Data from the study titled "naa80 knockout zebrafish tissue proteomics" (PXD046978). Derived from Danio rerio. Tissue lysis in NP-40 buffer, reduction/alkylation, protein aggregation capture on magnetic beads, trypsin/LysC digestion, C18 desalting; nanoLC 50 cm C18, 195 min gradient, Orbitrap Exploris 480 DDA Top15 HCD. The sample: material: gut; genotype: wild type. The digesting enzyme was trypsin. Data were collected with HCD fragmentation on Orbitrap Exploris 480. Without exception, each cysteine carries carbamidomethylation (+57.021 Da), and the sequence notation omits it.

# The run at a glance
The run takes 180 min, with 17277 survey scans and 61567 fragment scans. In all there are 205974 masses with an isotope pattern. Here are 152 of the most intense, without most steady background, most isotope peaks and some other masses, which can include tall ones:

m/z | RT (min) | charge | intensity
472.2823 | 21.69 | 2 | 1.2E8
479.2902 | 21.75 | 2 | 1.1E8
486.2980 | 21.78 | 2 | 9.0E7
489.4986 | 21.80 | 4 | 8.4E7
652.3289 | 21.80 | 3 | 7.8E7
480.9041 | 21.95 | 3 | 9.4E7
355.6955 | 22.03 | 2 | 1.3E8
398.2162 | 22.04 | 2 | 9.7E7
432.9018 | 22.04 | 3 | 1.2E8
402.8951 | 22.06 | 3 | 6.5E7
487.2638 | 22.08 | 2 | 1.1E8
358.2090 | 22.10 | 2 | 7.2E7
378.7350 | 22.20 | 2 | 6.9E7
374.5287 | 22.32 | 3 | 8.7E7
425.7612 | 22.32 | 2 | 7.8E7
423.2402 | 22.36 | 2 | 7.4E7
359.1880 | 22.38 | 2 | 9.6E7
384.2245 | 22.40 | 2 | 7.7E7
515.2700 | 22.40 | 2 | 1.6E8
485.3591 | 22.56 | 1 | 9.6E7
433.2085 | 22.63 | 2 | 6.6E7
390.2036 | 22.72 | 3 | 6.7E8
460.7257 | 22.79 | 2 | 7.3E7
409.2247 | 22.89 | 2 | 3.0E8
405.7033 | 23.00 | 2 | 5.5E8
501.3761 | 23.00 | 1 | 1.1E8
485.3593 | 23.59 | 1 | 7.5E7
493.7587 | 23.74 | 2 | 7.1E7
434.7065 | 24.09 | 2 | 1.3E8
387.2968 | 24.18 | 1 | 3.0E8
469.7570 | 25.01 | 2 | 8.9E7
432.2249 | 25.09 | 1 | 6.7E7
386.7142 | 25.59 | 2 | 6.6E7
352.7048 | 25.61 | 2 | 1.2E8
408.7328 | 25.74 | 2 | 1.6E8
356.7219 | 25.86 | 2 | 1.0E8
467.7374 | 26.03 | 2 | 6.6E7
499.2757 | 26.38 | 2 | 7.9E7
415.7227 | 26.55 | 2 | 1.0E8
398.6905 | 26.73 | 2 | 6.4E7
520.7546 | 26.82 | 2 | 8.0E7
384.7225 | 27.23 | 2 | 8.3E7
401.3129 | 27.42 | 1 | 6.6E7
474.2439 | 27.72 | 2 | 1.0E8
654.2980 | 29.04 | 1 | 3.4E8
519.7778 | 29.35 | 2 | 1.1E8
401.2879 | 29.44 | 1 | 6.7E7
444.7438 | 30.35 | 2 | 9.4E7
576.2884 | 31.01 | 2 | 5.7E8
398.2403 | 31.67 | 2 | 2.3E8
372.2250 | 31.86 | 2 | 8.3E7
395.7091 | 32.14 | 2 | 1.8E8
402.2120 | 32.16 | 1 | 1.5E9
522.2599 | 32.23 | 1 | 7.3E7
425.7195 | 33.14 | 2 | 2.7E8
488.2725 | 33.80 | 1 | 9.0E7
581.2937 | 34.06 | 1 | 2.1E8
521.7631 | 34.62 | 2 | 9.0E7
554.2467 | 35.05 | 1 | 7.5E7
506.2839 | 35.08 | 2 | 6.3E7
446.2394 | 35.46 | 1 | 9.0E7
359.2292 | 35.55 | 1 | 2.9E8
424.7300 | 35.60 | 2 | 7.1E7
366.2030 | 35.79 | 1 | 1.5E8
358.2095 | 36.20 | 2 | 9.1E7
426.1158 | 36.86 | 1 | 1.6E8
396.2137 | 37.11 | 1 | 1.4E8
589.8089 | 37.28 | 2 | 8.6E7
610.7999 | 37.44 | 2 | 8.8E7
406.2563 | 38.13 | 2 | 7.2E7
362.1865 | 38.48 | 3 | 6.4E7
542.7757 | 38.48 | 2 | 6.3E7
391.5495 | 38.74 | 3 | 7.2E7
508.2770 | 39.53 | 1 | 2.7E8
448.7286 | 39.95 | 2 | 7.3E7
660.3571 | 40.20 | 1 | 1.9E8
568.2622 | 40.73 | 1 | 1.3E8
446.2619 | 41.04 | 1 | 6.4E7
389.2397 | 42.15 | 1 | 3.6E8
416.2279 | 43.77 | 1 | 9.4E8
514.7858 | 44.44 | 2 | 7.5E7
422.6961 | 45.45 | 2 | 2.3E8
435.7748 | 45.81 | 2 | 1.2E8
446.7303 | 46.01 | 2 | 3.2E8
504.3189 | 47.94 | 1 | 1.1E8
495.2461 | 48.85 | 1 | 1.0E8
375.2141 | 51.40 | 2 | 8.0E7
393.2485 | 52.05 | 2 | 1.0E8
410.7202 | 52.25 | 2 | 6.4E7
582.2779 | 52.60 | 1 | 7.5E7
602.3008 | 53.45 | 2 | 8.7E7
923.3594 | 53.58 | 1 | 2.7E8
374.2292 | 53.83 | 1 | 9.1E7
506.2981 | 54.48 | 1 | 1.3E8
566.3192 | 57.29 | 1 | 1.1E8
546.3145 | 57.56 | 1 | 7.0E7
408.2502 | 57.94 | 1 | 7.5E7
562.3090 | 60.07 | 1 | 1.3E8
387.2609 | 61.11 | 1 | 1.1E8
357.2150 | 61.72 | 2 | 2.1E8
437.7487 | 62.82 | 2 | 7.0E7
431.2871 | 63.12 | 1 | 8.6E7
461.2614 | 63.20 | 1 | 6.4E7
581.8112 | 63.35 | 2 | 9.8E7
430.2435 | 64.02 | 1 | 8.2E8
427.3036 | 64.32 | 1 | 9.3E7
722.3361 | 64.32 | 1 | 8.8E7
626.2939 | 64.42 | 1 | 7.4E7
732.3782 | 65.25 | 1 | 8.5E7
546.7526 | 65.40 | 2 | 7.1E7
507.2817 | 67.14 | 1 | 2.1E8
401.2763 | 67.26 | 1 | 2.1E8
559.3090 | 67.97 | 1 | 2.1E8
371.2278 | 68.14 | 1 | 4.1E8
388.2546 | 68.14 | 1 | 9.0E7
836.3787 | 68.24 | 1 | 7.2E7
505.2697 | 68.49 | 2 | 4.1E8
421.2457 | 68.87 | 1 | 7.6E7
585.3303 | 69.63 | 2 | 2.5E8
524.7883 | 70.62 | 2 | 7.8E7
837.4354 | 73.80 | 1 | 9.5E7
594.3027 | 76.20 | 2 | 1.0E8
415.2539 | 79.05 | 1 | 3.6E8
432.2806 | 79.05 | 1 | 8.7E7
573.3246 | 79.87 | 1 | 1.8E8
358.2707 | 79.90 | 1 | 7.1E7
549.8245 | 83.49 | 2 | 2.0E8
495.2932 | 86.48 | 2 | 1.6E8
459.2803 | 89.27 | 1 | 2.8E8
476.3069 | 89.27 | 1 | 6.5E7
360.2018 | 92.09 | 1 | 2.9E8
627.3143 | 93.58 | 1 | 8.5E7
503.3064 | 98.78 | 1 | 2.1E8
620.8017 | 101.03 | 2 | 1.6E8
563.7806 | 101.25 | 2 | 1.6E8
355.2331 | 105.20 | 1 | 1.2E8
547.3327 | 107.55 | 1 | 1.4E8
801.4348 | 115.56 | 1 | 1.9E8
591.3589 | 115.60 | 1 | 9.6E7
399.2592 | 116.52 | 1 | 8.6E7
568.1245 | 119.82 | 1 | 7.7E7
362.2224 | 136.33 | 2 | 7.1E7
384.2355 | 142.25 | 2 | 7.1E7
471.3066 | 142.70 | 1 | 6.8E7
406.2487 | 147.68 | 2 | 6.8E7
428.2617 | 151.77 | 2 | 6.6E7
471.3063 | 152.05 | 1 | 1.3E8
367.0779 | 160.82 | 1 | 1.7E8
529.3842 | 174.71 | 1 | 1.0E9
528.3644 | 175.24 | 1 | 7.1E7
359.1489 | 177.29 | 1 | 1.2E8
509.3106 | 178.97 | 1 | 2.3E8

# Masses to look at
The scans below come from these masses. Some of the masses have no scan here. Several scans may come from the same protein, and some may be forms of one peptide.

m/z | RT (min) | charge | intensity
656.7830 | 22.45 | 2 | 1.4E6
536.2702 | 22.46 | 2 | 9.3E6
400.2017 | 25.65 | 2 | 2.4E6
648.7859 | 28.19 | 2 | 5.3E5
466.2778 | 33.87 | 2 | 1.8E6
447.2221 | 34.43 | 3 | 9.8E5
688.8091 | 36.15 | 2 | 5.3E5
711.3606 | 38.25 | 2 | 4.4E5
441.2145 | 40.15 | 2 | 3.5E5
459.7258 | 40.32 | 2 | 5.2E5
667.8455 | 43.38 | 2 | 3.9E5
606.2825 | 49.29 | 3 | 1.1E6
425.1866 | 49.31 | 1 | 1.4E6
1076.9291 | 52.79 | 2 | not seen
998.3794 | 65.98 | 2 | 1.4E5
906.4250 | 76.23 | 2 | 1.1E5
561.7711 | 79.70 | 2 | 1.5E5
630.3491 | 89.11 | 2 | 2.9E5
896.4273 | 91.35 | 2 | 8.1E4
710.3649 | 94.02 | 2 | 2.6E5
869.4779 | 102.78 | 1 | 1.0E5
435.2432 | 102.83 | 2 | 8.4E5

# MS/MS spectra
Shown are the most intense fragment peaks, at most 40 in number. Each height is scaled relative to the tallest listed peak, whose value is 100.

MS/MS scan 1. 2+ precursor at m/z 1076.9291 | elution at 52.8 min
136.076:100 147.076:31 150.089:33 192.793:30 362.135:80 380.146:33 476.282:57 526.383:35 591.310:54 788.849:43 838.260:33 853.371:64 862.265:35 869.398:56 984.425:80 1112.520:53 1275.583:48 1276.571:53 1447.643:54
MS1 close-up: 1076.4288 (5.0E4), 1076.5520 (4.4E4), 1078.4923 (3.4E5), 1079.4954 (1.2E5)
Peak assignments:
mz,ion
476.28,y4
591.31,y5 +D
869.40,y7 +YD
984.43,y8 +D
1112.52,y9 +K
1275.58,y10 +Y
1447.64,y12 +GD
136.08,immonium Y
Potential peptides:
- SDEDEEGDYKDYDDITSR selected as M+1 [high]

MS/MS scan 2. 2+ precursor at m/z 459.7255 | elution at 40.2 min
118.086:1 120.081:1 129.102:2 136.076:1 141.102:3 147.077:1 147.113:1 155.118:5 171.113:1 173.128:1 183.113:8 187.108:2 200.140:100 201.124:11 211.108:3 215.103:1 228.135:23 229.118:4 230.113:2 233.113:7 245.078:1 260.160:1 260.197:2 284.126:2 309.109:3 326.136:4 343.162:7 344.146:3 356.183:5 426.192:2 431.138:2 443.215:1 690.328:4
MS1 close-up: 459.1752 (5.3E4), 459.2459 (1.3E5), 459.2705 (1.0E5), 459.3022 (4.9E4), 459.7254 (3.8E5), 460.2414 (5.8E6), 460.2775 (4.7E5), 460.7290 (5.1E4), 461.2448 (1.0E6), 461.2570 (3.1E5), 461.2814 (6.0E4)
Peak assignments:
mz,ion
147.11,y1 +K
260.20,y2 +L
690.33,y6
229.12,b2 +DI
344.15,b3 +D
129.10,y1-H2O
211.11,b2-H2O
326.14,b3-H2O
201.12,a2
Potential peptides:
- DIDEADLK [low]

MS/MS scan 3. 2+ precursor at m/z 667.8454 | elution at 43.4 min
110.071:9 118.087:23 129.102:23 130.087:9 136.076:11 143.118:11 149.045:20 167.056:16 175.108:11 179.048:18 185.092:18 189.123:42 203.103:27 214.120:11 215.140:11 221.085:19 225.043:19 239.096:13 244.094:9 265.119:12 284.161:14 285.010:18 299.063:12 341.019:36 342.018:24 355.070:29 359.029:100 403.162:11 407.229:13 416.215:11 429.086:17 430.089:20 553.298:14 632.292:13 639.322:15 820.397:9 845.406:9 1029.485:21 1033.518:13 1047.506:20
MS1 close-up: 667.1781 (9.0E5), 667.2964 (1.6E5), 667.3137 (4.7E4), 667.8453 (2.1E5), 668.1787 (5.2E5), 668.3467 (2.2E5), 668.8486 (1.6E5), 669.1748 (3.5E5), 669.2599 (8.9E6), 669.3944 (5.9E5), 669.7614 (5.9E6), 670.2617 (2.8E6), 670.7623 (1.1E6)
Peak assignments:
mz,ion
118.09,y1 +V
189.12,y2 +A
1033.52,y10
203.10,b2 +TT
416.22,b4 +VN
1047.51,b10
185.09,b2-H2O
284.16,b3-H2O
1029.49,b10-H2O
175.11,a2
Potential peptides:
- TTVNVDKDSSVAV [high]

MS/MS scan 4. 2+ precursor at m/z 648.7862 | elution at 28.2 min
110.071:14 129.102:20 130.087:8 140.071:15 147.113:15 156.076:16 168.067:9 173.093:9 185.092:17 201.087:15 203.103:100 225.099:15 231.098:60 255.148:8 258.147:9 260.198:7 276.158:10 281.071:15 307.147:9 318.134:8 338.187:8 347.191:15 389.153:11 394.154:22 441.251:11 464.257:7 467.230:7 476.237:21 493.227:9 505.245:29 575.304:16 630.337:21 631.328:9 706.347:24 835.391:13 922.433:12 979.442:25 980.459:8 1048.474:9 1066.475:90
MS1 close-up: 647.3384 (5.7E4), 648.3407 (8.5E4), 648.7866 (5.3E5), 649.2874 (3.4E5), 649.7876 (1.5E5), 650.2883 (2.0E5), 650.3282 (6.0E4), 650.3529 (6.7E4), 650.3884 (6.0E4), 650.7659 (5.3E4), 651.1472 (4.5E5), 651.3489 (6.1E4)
Peak assignments:
mz,ion
147.11,y1 +K
276.16,y2 +E
347.19,y3 +A
476.24,y4 +E
575.30,y5 +V
706.35,y6 +M
835.39,y7 +E
979.44,y9 +GS
1066.48,y10 +S
231.10,b2 +TE
318.13,b3 +S
129.10,y1-H2O
130.09,y1-NH3
258.15,y2-H2O
1048.47,y10-H2O
203.10,a2
173.09,int. EA-CO
201.09,int. EA
Potential peptides:
- TESGSEMVEAEK [high]

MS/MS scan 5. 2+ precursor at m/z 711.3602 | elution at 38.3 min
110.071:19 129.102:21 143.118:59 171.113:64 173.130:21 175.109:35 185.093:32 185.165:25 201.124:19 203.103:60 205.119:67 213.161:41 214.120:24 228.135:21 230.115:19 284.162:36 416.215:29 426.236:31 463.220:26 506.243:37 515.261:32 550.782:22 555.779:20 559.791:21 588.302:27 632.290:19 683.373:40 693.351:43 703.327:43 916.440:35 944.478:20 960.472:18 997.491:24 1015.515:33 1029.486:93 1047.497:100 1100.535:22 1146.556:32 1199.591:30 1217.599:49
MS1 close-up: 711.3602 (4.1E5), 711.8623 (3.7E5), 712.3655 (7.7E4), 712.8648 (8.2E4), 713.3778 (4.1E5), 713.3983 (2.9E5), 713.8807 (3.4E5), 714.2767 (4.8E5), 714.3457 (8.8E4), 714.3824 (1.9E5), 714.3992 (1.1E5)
Compared with scan 3, the neutral mass is about 87.03 Da heavier. The peaks in common include that scan's b2, b4 and b10. Shifted by that mass: that scan's y1 to 205.12 (y2 here).
Peak assignments:
mz,ion
205.12,y2 +VS
203.10,b2 +TT
416.22,b4 +VN
960.47,b9
1047.50,b10 +S
1146.56,b11 +V
1217.60,b12 +A
185.09,b2-H2O
284.16,b3-H2O
1029.49,b10-H2O
1199.59,b12-H2O
175.11,a2
143.12,int. VA-CO
171.11,int. VA
173.13,int. TV-CO
201.12,int. TV
214.12,int. VN
Potential peptides:
- TTVNVDKDSSVAVS [fairly high]

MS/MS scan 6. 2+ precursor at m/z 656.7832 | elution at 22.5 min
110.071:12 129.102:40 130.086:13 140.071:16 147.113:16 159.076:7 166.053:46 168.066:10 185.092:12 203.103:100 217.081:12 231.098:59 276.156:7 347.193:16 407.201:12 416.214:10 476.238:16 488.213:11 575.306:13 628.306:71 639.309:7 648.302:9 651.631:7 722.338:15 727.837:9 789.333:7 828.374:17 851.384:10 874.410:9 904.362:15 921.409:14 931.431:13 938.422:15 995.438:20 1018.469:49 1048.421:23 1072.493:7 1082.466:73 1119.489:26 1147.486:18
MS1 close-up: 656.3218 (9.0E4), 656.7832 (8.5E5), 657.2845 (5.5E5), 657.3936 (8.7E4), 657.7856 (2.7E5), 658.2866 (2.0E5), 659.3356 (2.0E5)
Against scan 4, the neutral mass is about 15.99 Da heavier. Recurring here: scan 4's b2, y1, y2, y3, y4 and y5. Moved by the same mass: that scan's y6 to 722.34, y7 to 851.38, y9 to 995.44, y10 to 1082.47.
Peak assignments:
mz,ion
147.11,y1 +K
276.16,y2 +E
347.19,y3 +A
476.24,y4 +E
575.31,y5 +V
722.34,y6 +M[+15.9949]
851.38,y7 +E
938.42,y8 +S
995.44,y9 +G
1082.47,y10 +S
231.10,b2 +TE
129.10,y1-H2O
130.09,y1-NH3
1018.47,y10-CH4SO
203.10,a2
217.08,int. ES
Potential peptides:
- TESGSEM[+15.9949]VEAEK [high]

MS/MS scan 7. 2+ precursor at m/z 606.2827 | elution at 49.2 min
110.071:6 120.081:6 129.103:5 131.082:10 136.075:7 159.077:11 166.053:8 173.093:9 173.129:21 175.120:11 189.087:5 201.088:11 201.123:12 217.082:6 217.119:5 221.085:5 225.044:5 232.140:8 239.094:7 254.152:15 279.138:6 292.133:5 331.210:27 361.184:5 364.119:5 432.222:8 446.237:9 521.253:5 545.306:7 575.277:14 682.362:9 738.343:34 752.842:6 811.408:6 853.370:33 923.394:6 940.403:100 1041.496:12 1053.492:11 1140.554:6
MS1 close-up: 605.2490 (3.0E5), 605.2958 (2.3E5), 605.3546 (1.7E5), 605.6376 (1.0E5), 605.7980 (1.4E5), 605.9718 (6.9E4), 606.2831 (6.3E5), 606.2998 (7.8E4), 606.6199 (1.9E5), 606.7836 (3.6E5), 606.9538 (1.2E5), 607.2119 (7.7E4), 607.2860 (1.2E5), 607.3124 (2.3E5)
Peak assignments:
mz,ion
175.12,y1 +R
331.21,y3 +GV
446.24,y4 +D
575.28,y5 +E
738.34,y6 +Y
853.37,y7 +D
940.40,y8 +S
1053.49,y9 +I
159.08,b2 +AS
279.14,y5-H2O++
254.15,b3-H2O
131.08,a2
173.13,int. SI-CO
201.12,int. SI
136.08,immonium Y
Potential peptides:
- ASISDYEDGVR [high]

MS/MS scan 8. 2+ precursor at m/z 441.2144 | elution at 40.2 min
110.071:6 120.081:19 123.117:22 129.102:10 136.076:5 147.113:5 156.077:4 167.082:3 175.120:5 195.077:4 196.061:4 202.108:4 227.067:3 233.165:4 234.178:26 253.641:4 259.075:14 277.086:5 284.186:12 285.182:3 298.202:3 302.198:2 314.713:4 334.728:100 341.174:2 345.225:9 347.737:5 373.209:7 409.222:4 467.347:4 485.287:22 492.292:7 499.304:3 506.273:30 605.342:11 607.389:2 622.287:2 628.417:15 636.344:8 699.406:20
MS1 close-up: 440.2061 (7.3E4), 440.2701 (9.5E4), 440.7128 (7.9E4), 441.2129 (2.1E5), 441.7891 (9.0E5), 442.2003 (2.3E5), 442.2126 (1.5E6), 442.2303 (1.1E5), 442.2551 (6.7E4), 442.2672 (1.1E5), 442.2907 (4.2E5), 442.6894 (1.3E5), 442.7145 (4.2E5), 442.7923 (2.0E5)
Peak assignments:
mz,ion
175.12,y1 +R
409.22,y3 +SF
506.27,y4 +P
253.64,y4++
605.34,y5 +V
277.09,b2 +EM[+15.9949]
259.08,b2-H2O
120.08,immonium F
Potential peptides:
- EM[+15.9949]VPSFR [high]

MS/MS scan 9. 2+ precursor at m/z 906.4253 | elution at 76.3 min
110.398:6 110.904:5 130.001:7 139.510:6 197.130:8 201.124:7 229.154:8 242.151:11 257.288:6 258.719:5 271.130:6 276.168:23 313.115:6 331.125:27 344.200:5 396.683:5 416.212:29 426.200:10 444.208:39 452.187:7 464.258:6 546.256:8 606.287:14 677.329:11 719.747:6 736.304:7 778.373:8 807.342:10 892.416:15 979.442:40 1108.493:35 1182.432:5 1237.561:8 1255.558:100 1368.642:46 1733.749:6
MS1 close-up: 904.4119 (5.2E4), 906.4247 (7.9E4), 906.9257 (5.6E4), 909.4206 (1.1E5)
Peak assignments:
mz,ion
276.17,y2 +TR
606.29,y6
677.33,y7 +A
778.37,y8 +T
892.42,y9 +N
979.44,y10 +S
1108.49,y11 +E
1255.56,y12 +F
1368.64,y13 +I
331.13,b4
444.21,b5 +L
1237.56,y12-H2O
313.12,b4-H2O
426.20,b5-H2O
242.15,int. AGL
Potential peptides:
- SDAGLIFESNTAGGTDTR [high]

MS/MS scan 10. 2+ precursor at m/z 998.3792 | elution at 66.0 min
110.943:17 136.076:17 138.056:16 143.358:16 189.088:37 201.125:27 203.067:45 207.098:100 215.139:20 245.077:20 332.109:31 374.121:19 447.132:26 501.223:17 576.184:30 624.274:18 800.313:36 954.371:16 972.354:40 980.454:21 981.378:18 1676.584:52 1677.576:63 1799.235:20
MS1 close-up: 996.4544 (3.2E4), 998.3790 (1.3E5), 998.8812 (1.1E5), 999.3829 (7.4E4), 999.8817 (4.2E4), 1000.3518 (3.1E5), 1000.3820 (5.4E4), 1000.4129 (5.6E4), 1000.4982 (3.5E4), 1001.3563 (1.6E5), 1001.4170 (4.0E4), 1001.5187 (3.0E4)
Peak assignments:
mz,ion
207.10,y2 +TS
203.07,b2 +SD
332.11,b3 +E
447.13,b4 +D
576.18,b5 +E
1676.58,b14
189.09,y2-H2O
215.14,int. IT
245.08,int. DE
374.12,int. EDE
136.08,immonium Y
1677.58,b14 M+1
Potential peptides:
- SDEDEEGDYKDYDDITS [fairly high]

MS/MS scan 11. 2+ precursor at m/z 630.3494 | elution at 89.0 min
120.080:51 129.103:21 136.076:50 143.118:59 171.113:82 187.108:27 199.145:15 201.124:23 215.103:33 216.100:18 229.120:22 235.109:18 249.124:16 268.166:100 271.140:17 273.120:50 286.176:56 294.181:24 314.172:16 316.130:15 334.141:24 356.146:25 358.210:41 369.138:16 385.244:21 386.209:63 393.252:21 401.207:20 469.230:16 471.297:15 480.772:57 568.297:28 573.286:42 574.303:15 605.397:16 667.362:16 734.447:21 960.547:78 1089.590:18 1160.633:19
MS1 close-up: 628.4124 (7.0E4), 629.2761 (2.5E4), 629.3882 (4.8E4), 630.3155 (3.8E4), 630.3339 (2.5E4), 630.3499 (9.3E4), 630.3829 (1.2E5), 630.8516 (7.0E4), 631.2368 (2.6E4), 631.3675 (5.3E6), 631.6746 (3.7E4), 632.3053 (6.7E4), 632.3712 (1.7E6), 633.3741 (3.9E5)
Peak assignments:
mz,ion
294.18,y2 +FK
393.25,y3 +V
605.40,y5 +IV
734.45,y6 +E
960.55,y8 +PE
480.77,y8++
1089.59,y9 +E
1160.63,y10 +A
171.11,b2 +VA
129.10,y1-H2O
143.12,a2
356.15,int. EPE
469.23,int. PEEI
568.30,int. PEEIV
120.08,immonium F
Potential peptides:
- VAEPEEIVVFK [high]

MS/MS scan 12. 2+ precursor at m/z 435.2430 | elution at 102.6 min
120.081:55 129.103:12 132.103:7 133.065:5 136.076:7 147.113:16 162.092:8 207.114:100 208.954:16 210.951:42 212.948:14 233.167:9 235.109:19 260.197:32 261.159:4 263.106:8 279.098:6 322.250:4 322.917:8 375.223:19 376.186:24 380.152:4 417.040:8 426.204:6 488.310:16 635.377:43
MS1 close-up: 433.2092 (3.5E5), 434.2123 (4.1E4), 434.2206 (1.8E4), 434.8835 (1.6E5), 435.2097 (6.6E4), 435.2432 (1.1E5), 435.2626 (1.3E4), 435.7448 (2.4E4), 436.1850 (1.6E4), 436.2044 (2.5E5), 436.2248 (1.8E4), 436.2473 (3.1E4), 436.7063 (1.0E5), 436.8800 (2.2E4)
Peak assignments:
mz,ion
147.11,y1 +K
260.20,y2 +L
375.22,y3 +D
488.31,y4 +I
635.38,y5 +F
235.11,b2 +SF
129.10,y1-H2O
207.11,a2
233.17,int. FI-CO
261.16,int. FI
376.19,int. FID
120.08,immonium F
Potential peptides:
- SFFIDLK [high]

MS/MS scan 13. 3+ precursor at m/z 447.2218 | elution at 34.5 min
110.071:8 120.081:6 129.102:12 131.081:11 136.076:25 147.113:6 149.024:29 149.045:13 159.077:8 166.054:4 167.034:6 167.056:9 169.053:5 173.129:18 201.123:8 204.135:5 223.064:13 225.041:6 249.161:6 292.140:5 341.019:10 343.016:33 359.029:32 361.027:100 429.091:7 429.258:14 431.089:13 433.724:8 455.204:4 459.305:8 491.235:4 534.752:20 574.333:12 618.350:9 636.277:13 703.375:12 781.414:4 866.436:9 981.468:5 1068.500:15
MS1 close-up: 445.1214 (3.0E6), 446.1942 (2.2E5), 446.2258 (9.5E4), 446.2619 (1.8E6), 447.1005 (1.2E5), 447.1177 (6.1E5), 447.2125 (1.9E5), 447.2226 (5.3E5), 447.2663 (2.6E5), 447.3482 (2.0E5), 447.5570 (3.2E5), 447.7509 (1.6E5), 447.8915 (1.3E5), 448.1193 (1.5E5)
Against scan 7, the neutral mass is about 128.09 Da heavier. Shared peaks include scan 7's b2. Shifted by that mass: that scan's y3 to 459.31 (y4 here), y4 to 574.33 (y5 here), y5 to 703.38 (y6 here), y6 to 866.44 (y7 here), y7 to 981.47 (y8 here).
Peak assignments:
mz,ion
147.11,y1 +K
459.31,y4 +GVR
574.33,y5 +D
703.38,y6 +E
866.44,y7 +Y
433.72,y7++
981.47,y8 +D
491.24,y8++
1068.50,y9 +S
534.75,y9++
159.08,b2 +AS
129.10,y1-H2O
131.08,a2
136.08,immonium Y
Potential peptides:
- ASISDYEDGVRK [high]

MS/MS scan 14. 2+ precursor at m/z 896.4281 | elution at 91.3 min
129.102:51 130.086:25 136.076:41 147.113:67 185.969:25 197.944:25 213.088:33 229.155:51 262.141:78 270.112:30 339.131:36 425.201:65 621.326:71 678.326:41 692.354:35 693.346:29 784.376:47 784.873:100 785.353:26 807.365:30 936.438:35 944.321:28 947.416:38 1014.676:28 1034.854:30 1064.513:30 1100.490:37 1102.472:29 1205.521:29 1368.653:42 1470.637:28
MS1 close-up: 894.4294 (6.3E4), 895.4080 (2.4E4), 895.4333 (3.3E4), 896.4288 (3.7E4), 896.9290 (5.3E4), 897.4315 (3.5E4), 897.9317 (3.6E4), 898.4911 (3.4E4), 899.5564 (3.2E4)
Peak assignments:
mz,ion
147.11,y1 +K
262.14,y2 +D
425.20,y3 +Y
621.33,y5 +PV
692.35,y6 +A
936.44,y8 +ED
1064.51,y9 +K
678.33,y12++ +GSF
784.38,y14++ +PD
1100.49,b10
129.10,y1-H2O
130.09,y1-NH3
213.09,int. PD
136.08,immonium Y
Potential peptides:
- [-17.0265]-QLPDGSFKEDAPVYDK [high]

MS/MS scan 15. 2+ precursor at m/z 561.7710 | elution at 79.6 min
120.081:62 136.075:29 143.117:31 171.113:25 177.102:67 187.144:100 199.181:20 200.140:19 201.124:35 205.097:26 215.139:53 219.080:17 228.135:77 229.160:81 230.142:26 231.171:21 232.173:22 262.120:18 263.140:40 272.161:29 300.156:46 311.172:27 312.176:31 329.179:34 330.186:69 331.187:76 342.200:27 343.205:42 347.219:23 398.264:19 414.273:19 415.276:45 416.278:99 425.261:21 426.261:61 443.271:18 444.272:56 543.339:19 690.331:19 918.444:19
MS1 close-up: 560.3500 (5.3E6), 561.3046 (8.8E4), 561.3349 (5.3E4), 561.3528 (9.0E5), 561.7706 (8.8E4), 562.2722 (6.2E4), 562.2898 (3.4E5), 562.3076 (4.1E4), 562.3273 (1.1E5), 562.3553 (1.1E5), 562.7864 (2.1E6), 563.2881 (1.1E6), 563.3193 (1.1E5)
Peak assignments:
mz,ion
690.33,y6
918.44,y8 +DI
205.10,b2 +GF
177.10,a2
120.08,immonium F
Potential peptides:
- GFDIDEADLK [very low]

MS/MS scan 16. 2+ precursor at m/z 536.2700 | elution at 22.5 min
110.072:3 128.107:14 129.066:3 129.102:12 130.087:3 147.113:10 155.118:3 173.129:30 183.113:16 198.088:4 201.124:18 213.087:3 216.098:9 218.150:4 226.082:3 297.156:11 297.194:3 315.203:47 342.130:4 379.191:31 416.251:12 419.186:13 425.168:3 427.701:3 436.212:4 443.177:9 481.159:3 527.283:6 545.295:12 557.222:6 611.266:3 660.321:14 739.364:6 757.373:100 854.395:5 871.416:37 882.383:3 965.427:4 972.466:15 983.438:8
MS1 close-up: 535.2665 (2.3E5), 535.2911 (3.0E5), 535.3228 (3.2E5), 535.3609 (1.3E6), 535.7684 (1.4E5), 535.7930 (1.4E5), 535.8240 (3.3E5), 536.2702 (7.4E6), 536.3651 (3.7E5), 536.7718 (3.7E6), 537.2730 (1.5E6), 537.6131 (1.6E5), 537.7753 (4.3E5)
Peak assignments:
mz,ion
147.11,y1 +K
218.15,y2 +A
315.20,y3 +P
416.25,y4 +T
545.30,y5 +E
660.32,y6 +D
757.37,y7 +P
379.19,y7++
871.42,y8 +N
436.21,y8++
972.47,y9 +T
201.12,b2 +VT
854.40,b8
129.10,y1-H2O
130.09,y1-NH3
297.19,y3-H2O
527.28,y5-H2O
739.36,y7-H2O
427.70,y8-NH3++
183.11,b2-H2O
297.16,b3-H2O
173.13,a2
198.09,int. TN-H2O
213.09,int. PD
216.10,int. TN
342.13,int. PDE
443.18,int. PDET
611.27,int. PDETPA
Potential peptides:
- VTNPDETPAK [high]

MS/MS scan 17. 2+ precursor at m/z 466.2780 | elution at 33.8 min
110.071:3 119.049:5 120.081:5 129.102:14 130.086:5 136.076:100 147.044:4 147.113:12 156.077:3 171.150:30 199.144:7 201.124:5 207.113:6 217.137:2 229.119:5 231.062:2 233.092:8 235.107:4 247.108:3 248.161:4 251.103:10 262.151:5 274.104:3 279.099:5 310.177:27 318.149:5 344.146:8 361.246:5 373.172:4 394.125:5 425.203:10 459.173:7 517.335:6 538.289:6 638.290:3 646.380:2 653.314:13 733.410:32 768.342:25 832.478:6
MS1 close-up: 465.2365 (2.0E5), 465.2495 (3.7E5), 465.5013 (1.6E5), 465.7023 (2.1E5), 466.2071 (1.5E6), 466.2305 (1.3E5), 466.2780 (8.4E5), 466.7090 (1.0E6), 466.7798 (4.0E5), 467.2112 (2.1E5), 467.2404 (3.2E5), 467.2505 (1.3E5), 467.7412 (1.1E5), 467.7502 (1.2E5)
Peak assignments:
mz,ion
147.11,y1 +K
248.16,y2 +T
361.25,y3 +L
517.34,y5 +GV
646.38,y6 +E
733.41,y7 +S
832.48,y8 +V
199.14,b2 +VV
129.10,y1-H2O
130.09,y1-NH3
171.15,a2
274.10,int. SEG
373.17,int. VSEG
Potential peptides:
- VVSEGVLTK [high]

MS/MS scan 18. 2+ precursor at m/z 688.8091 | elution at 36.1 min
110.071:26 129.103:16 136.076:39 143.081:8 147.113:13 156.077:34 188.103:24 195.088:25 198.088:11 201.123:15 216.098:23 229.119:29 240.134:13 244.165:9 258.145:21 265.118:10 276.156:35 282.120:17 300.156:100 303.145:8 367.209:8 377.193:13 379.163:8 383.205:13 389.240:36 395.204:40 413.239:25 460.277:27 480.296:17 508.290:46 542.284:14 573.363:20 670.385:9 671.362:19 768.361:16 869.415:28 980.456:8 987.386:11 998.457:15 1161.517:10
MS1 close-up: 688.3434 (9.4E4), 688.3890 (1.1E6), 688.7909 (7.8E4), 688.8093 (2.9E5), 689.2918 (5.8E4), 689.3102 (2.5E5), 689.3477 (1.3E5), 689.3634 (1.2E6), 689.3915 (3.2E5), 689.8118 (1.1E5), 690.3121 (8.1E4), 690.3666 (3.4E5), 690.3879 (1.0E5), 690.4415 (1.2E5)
Peak assignments:
mz,ion
156.08,y1 +H
383.21,y3 +NL
768.36,y7
869.42,y8 +T
998.46,y9 +E
1161.52,y10 +Y
216.10,b2 +NT
379.16,b3 +Y
198.09,b2-H2O
188.10,a2
110.07,immonium H
136.08,immonium Y
Potential peptides:
- NTYETGNDVNLH [high]

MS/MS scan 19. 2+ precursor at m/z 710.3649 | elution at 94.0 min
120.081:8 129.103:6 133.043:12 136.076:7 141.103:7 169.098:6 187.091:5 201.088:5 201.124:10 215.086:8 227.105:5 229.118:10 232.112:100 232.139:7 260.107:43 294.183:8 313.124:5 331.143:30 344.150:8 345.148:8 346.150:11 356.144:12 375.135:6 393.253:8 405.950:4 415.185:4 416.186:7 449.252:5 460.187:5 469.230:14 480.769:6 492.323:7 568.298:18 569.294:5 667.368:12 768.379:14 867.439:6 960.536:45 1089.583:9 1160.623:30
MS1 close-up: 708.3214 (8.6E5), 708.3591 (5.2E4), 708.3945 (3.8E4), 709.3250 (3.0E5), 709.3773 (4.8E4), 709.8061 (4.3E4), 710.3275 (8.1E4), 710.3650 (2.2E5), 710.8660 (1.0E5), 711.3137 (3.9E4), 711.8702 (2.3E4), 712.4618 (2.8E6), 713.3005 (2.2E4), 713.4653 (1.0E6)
Against scan 11, the neutral mass is about 160.03 Da heavier. The peaks in common include that scan's y2, y3, y8, y8++, y9 and y10. Moved by the same mass: scan 11's b2 to 331.14 (b3 here).
Peak assignments:
mz,ion
294.18,y2 +FK
393.25,y3 +V
492.32,y4 +V
960.54,y8
480.77,y8++
1089.58,y9 +E
1160.62,y10 +A
260.11,b2 +CV
331.14,b3 +A
460.19,b4 +E
129.10,y1-H2O
133.04,a1
232.11,a2
201.09,int. AE
227.11,int. EP
356.14,int. EPE
469.23,int. PEEI
568.30,int. PEEIV
667.37,int. PEEIVV
120.08,immonium F
Potential peptides:
- CVAEPEEIVVFK [high]

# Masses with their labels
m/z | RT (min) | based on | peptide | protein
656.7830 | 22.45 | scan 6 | TESGSEM[+15.9949]VEAEK | c3a.2
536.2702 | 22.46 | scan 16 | VTNPDETPAK | c3a.2
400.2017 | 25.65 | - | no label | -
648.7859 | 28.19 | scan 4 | TESGSEMVEAEK | c3a.2
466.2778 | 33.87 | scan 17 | VVSEGVLTK | c3a.2
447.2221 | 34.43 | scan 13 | ASISDYEDGVRK | c3a.2
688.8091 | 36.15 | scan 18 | NTYETGNDVNLH | c3a.2
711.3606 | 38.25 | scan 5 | TTVNVDKDSSVAVS | c3a.2
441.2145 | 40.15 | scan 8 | EM[+15.9949]VPSFR | c3a.2
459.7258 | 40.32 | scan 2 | DIDEADLK (uncertain) | c3a.2, if the peptide is right
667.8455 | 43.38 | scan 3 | TTVNVDKDSSVAV | c3a.2
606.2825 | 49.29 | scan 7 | ASISDYEDGVR | c3a.2
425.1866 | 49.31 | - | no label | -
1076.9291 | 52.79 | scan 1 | SDEDEEGDYKDYDDITSR selected as M+1 | c3a.2
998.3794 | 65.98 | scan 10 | SDEDEEGDYKDYDDITS | c3a.2
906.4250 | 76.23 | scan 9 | SDAGLIFESNTAGGTDTR | c3a.2
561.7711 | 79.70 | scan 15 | GFDIDEADLK (only a guess) | c3a.2, if the peptide is right
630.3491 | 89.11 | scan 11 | VAEPEEIVVFK | c3a.2
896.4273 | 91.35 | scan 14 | [-17.0265]-QLPDGSFKEDAPVYDK | a variant or close relative of c3a.2
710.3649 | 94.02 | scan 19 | CVAEPEEIVVFK | c3a.2
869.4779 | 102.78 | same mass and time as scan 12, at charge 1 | SFFIDLK | c3a.2
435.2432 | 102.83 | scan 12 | SFFIDLK | c3a.2

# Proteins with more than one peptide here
- Scans 1, 3, 4, 5, 6, 7, 8, 9, 10, 11, 12, 13, 14, 16, 17, 18 and 19: 16 peptides of Complement C3 (c3a.2, Q3MU74) or of its close relatives. Scans 2 and 15 may belong here too.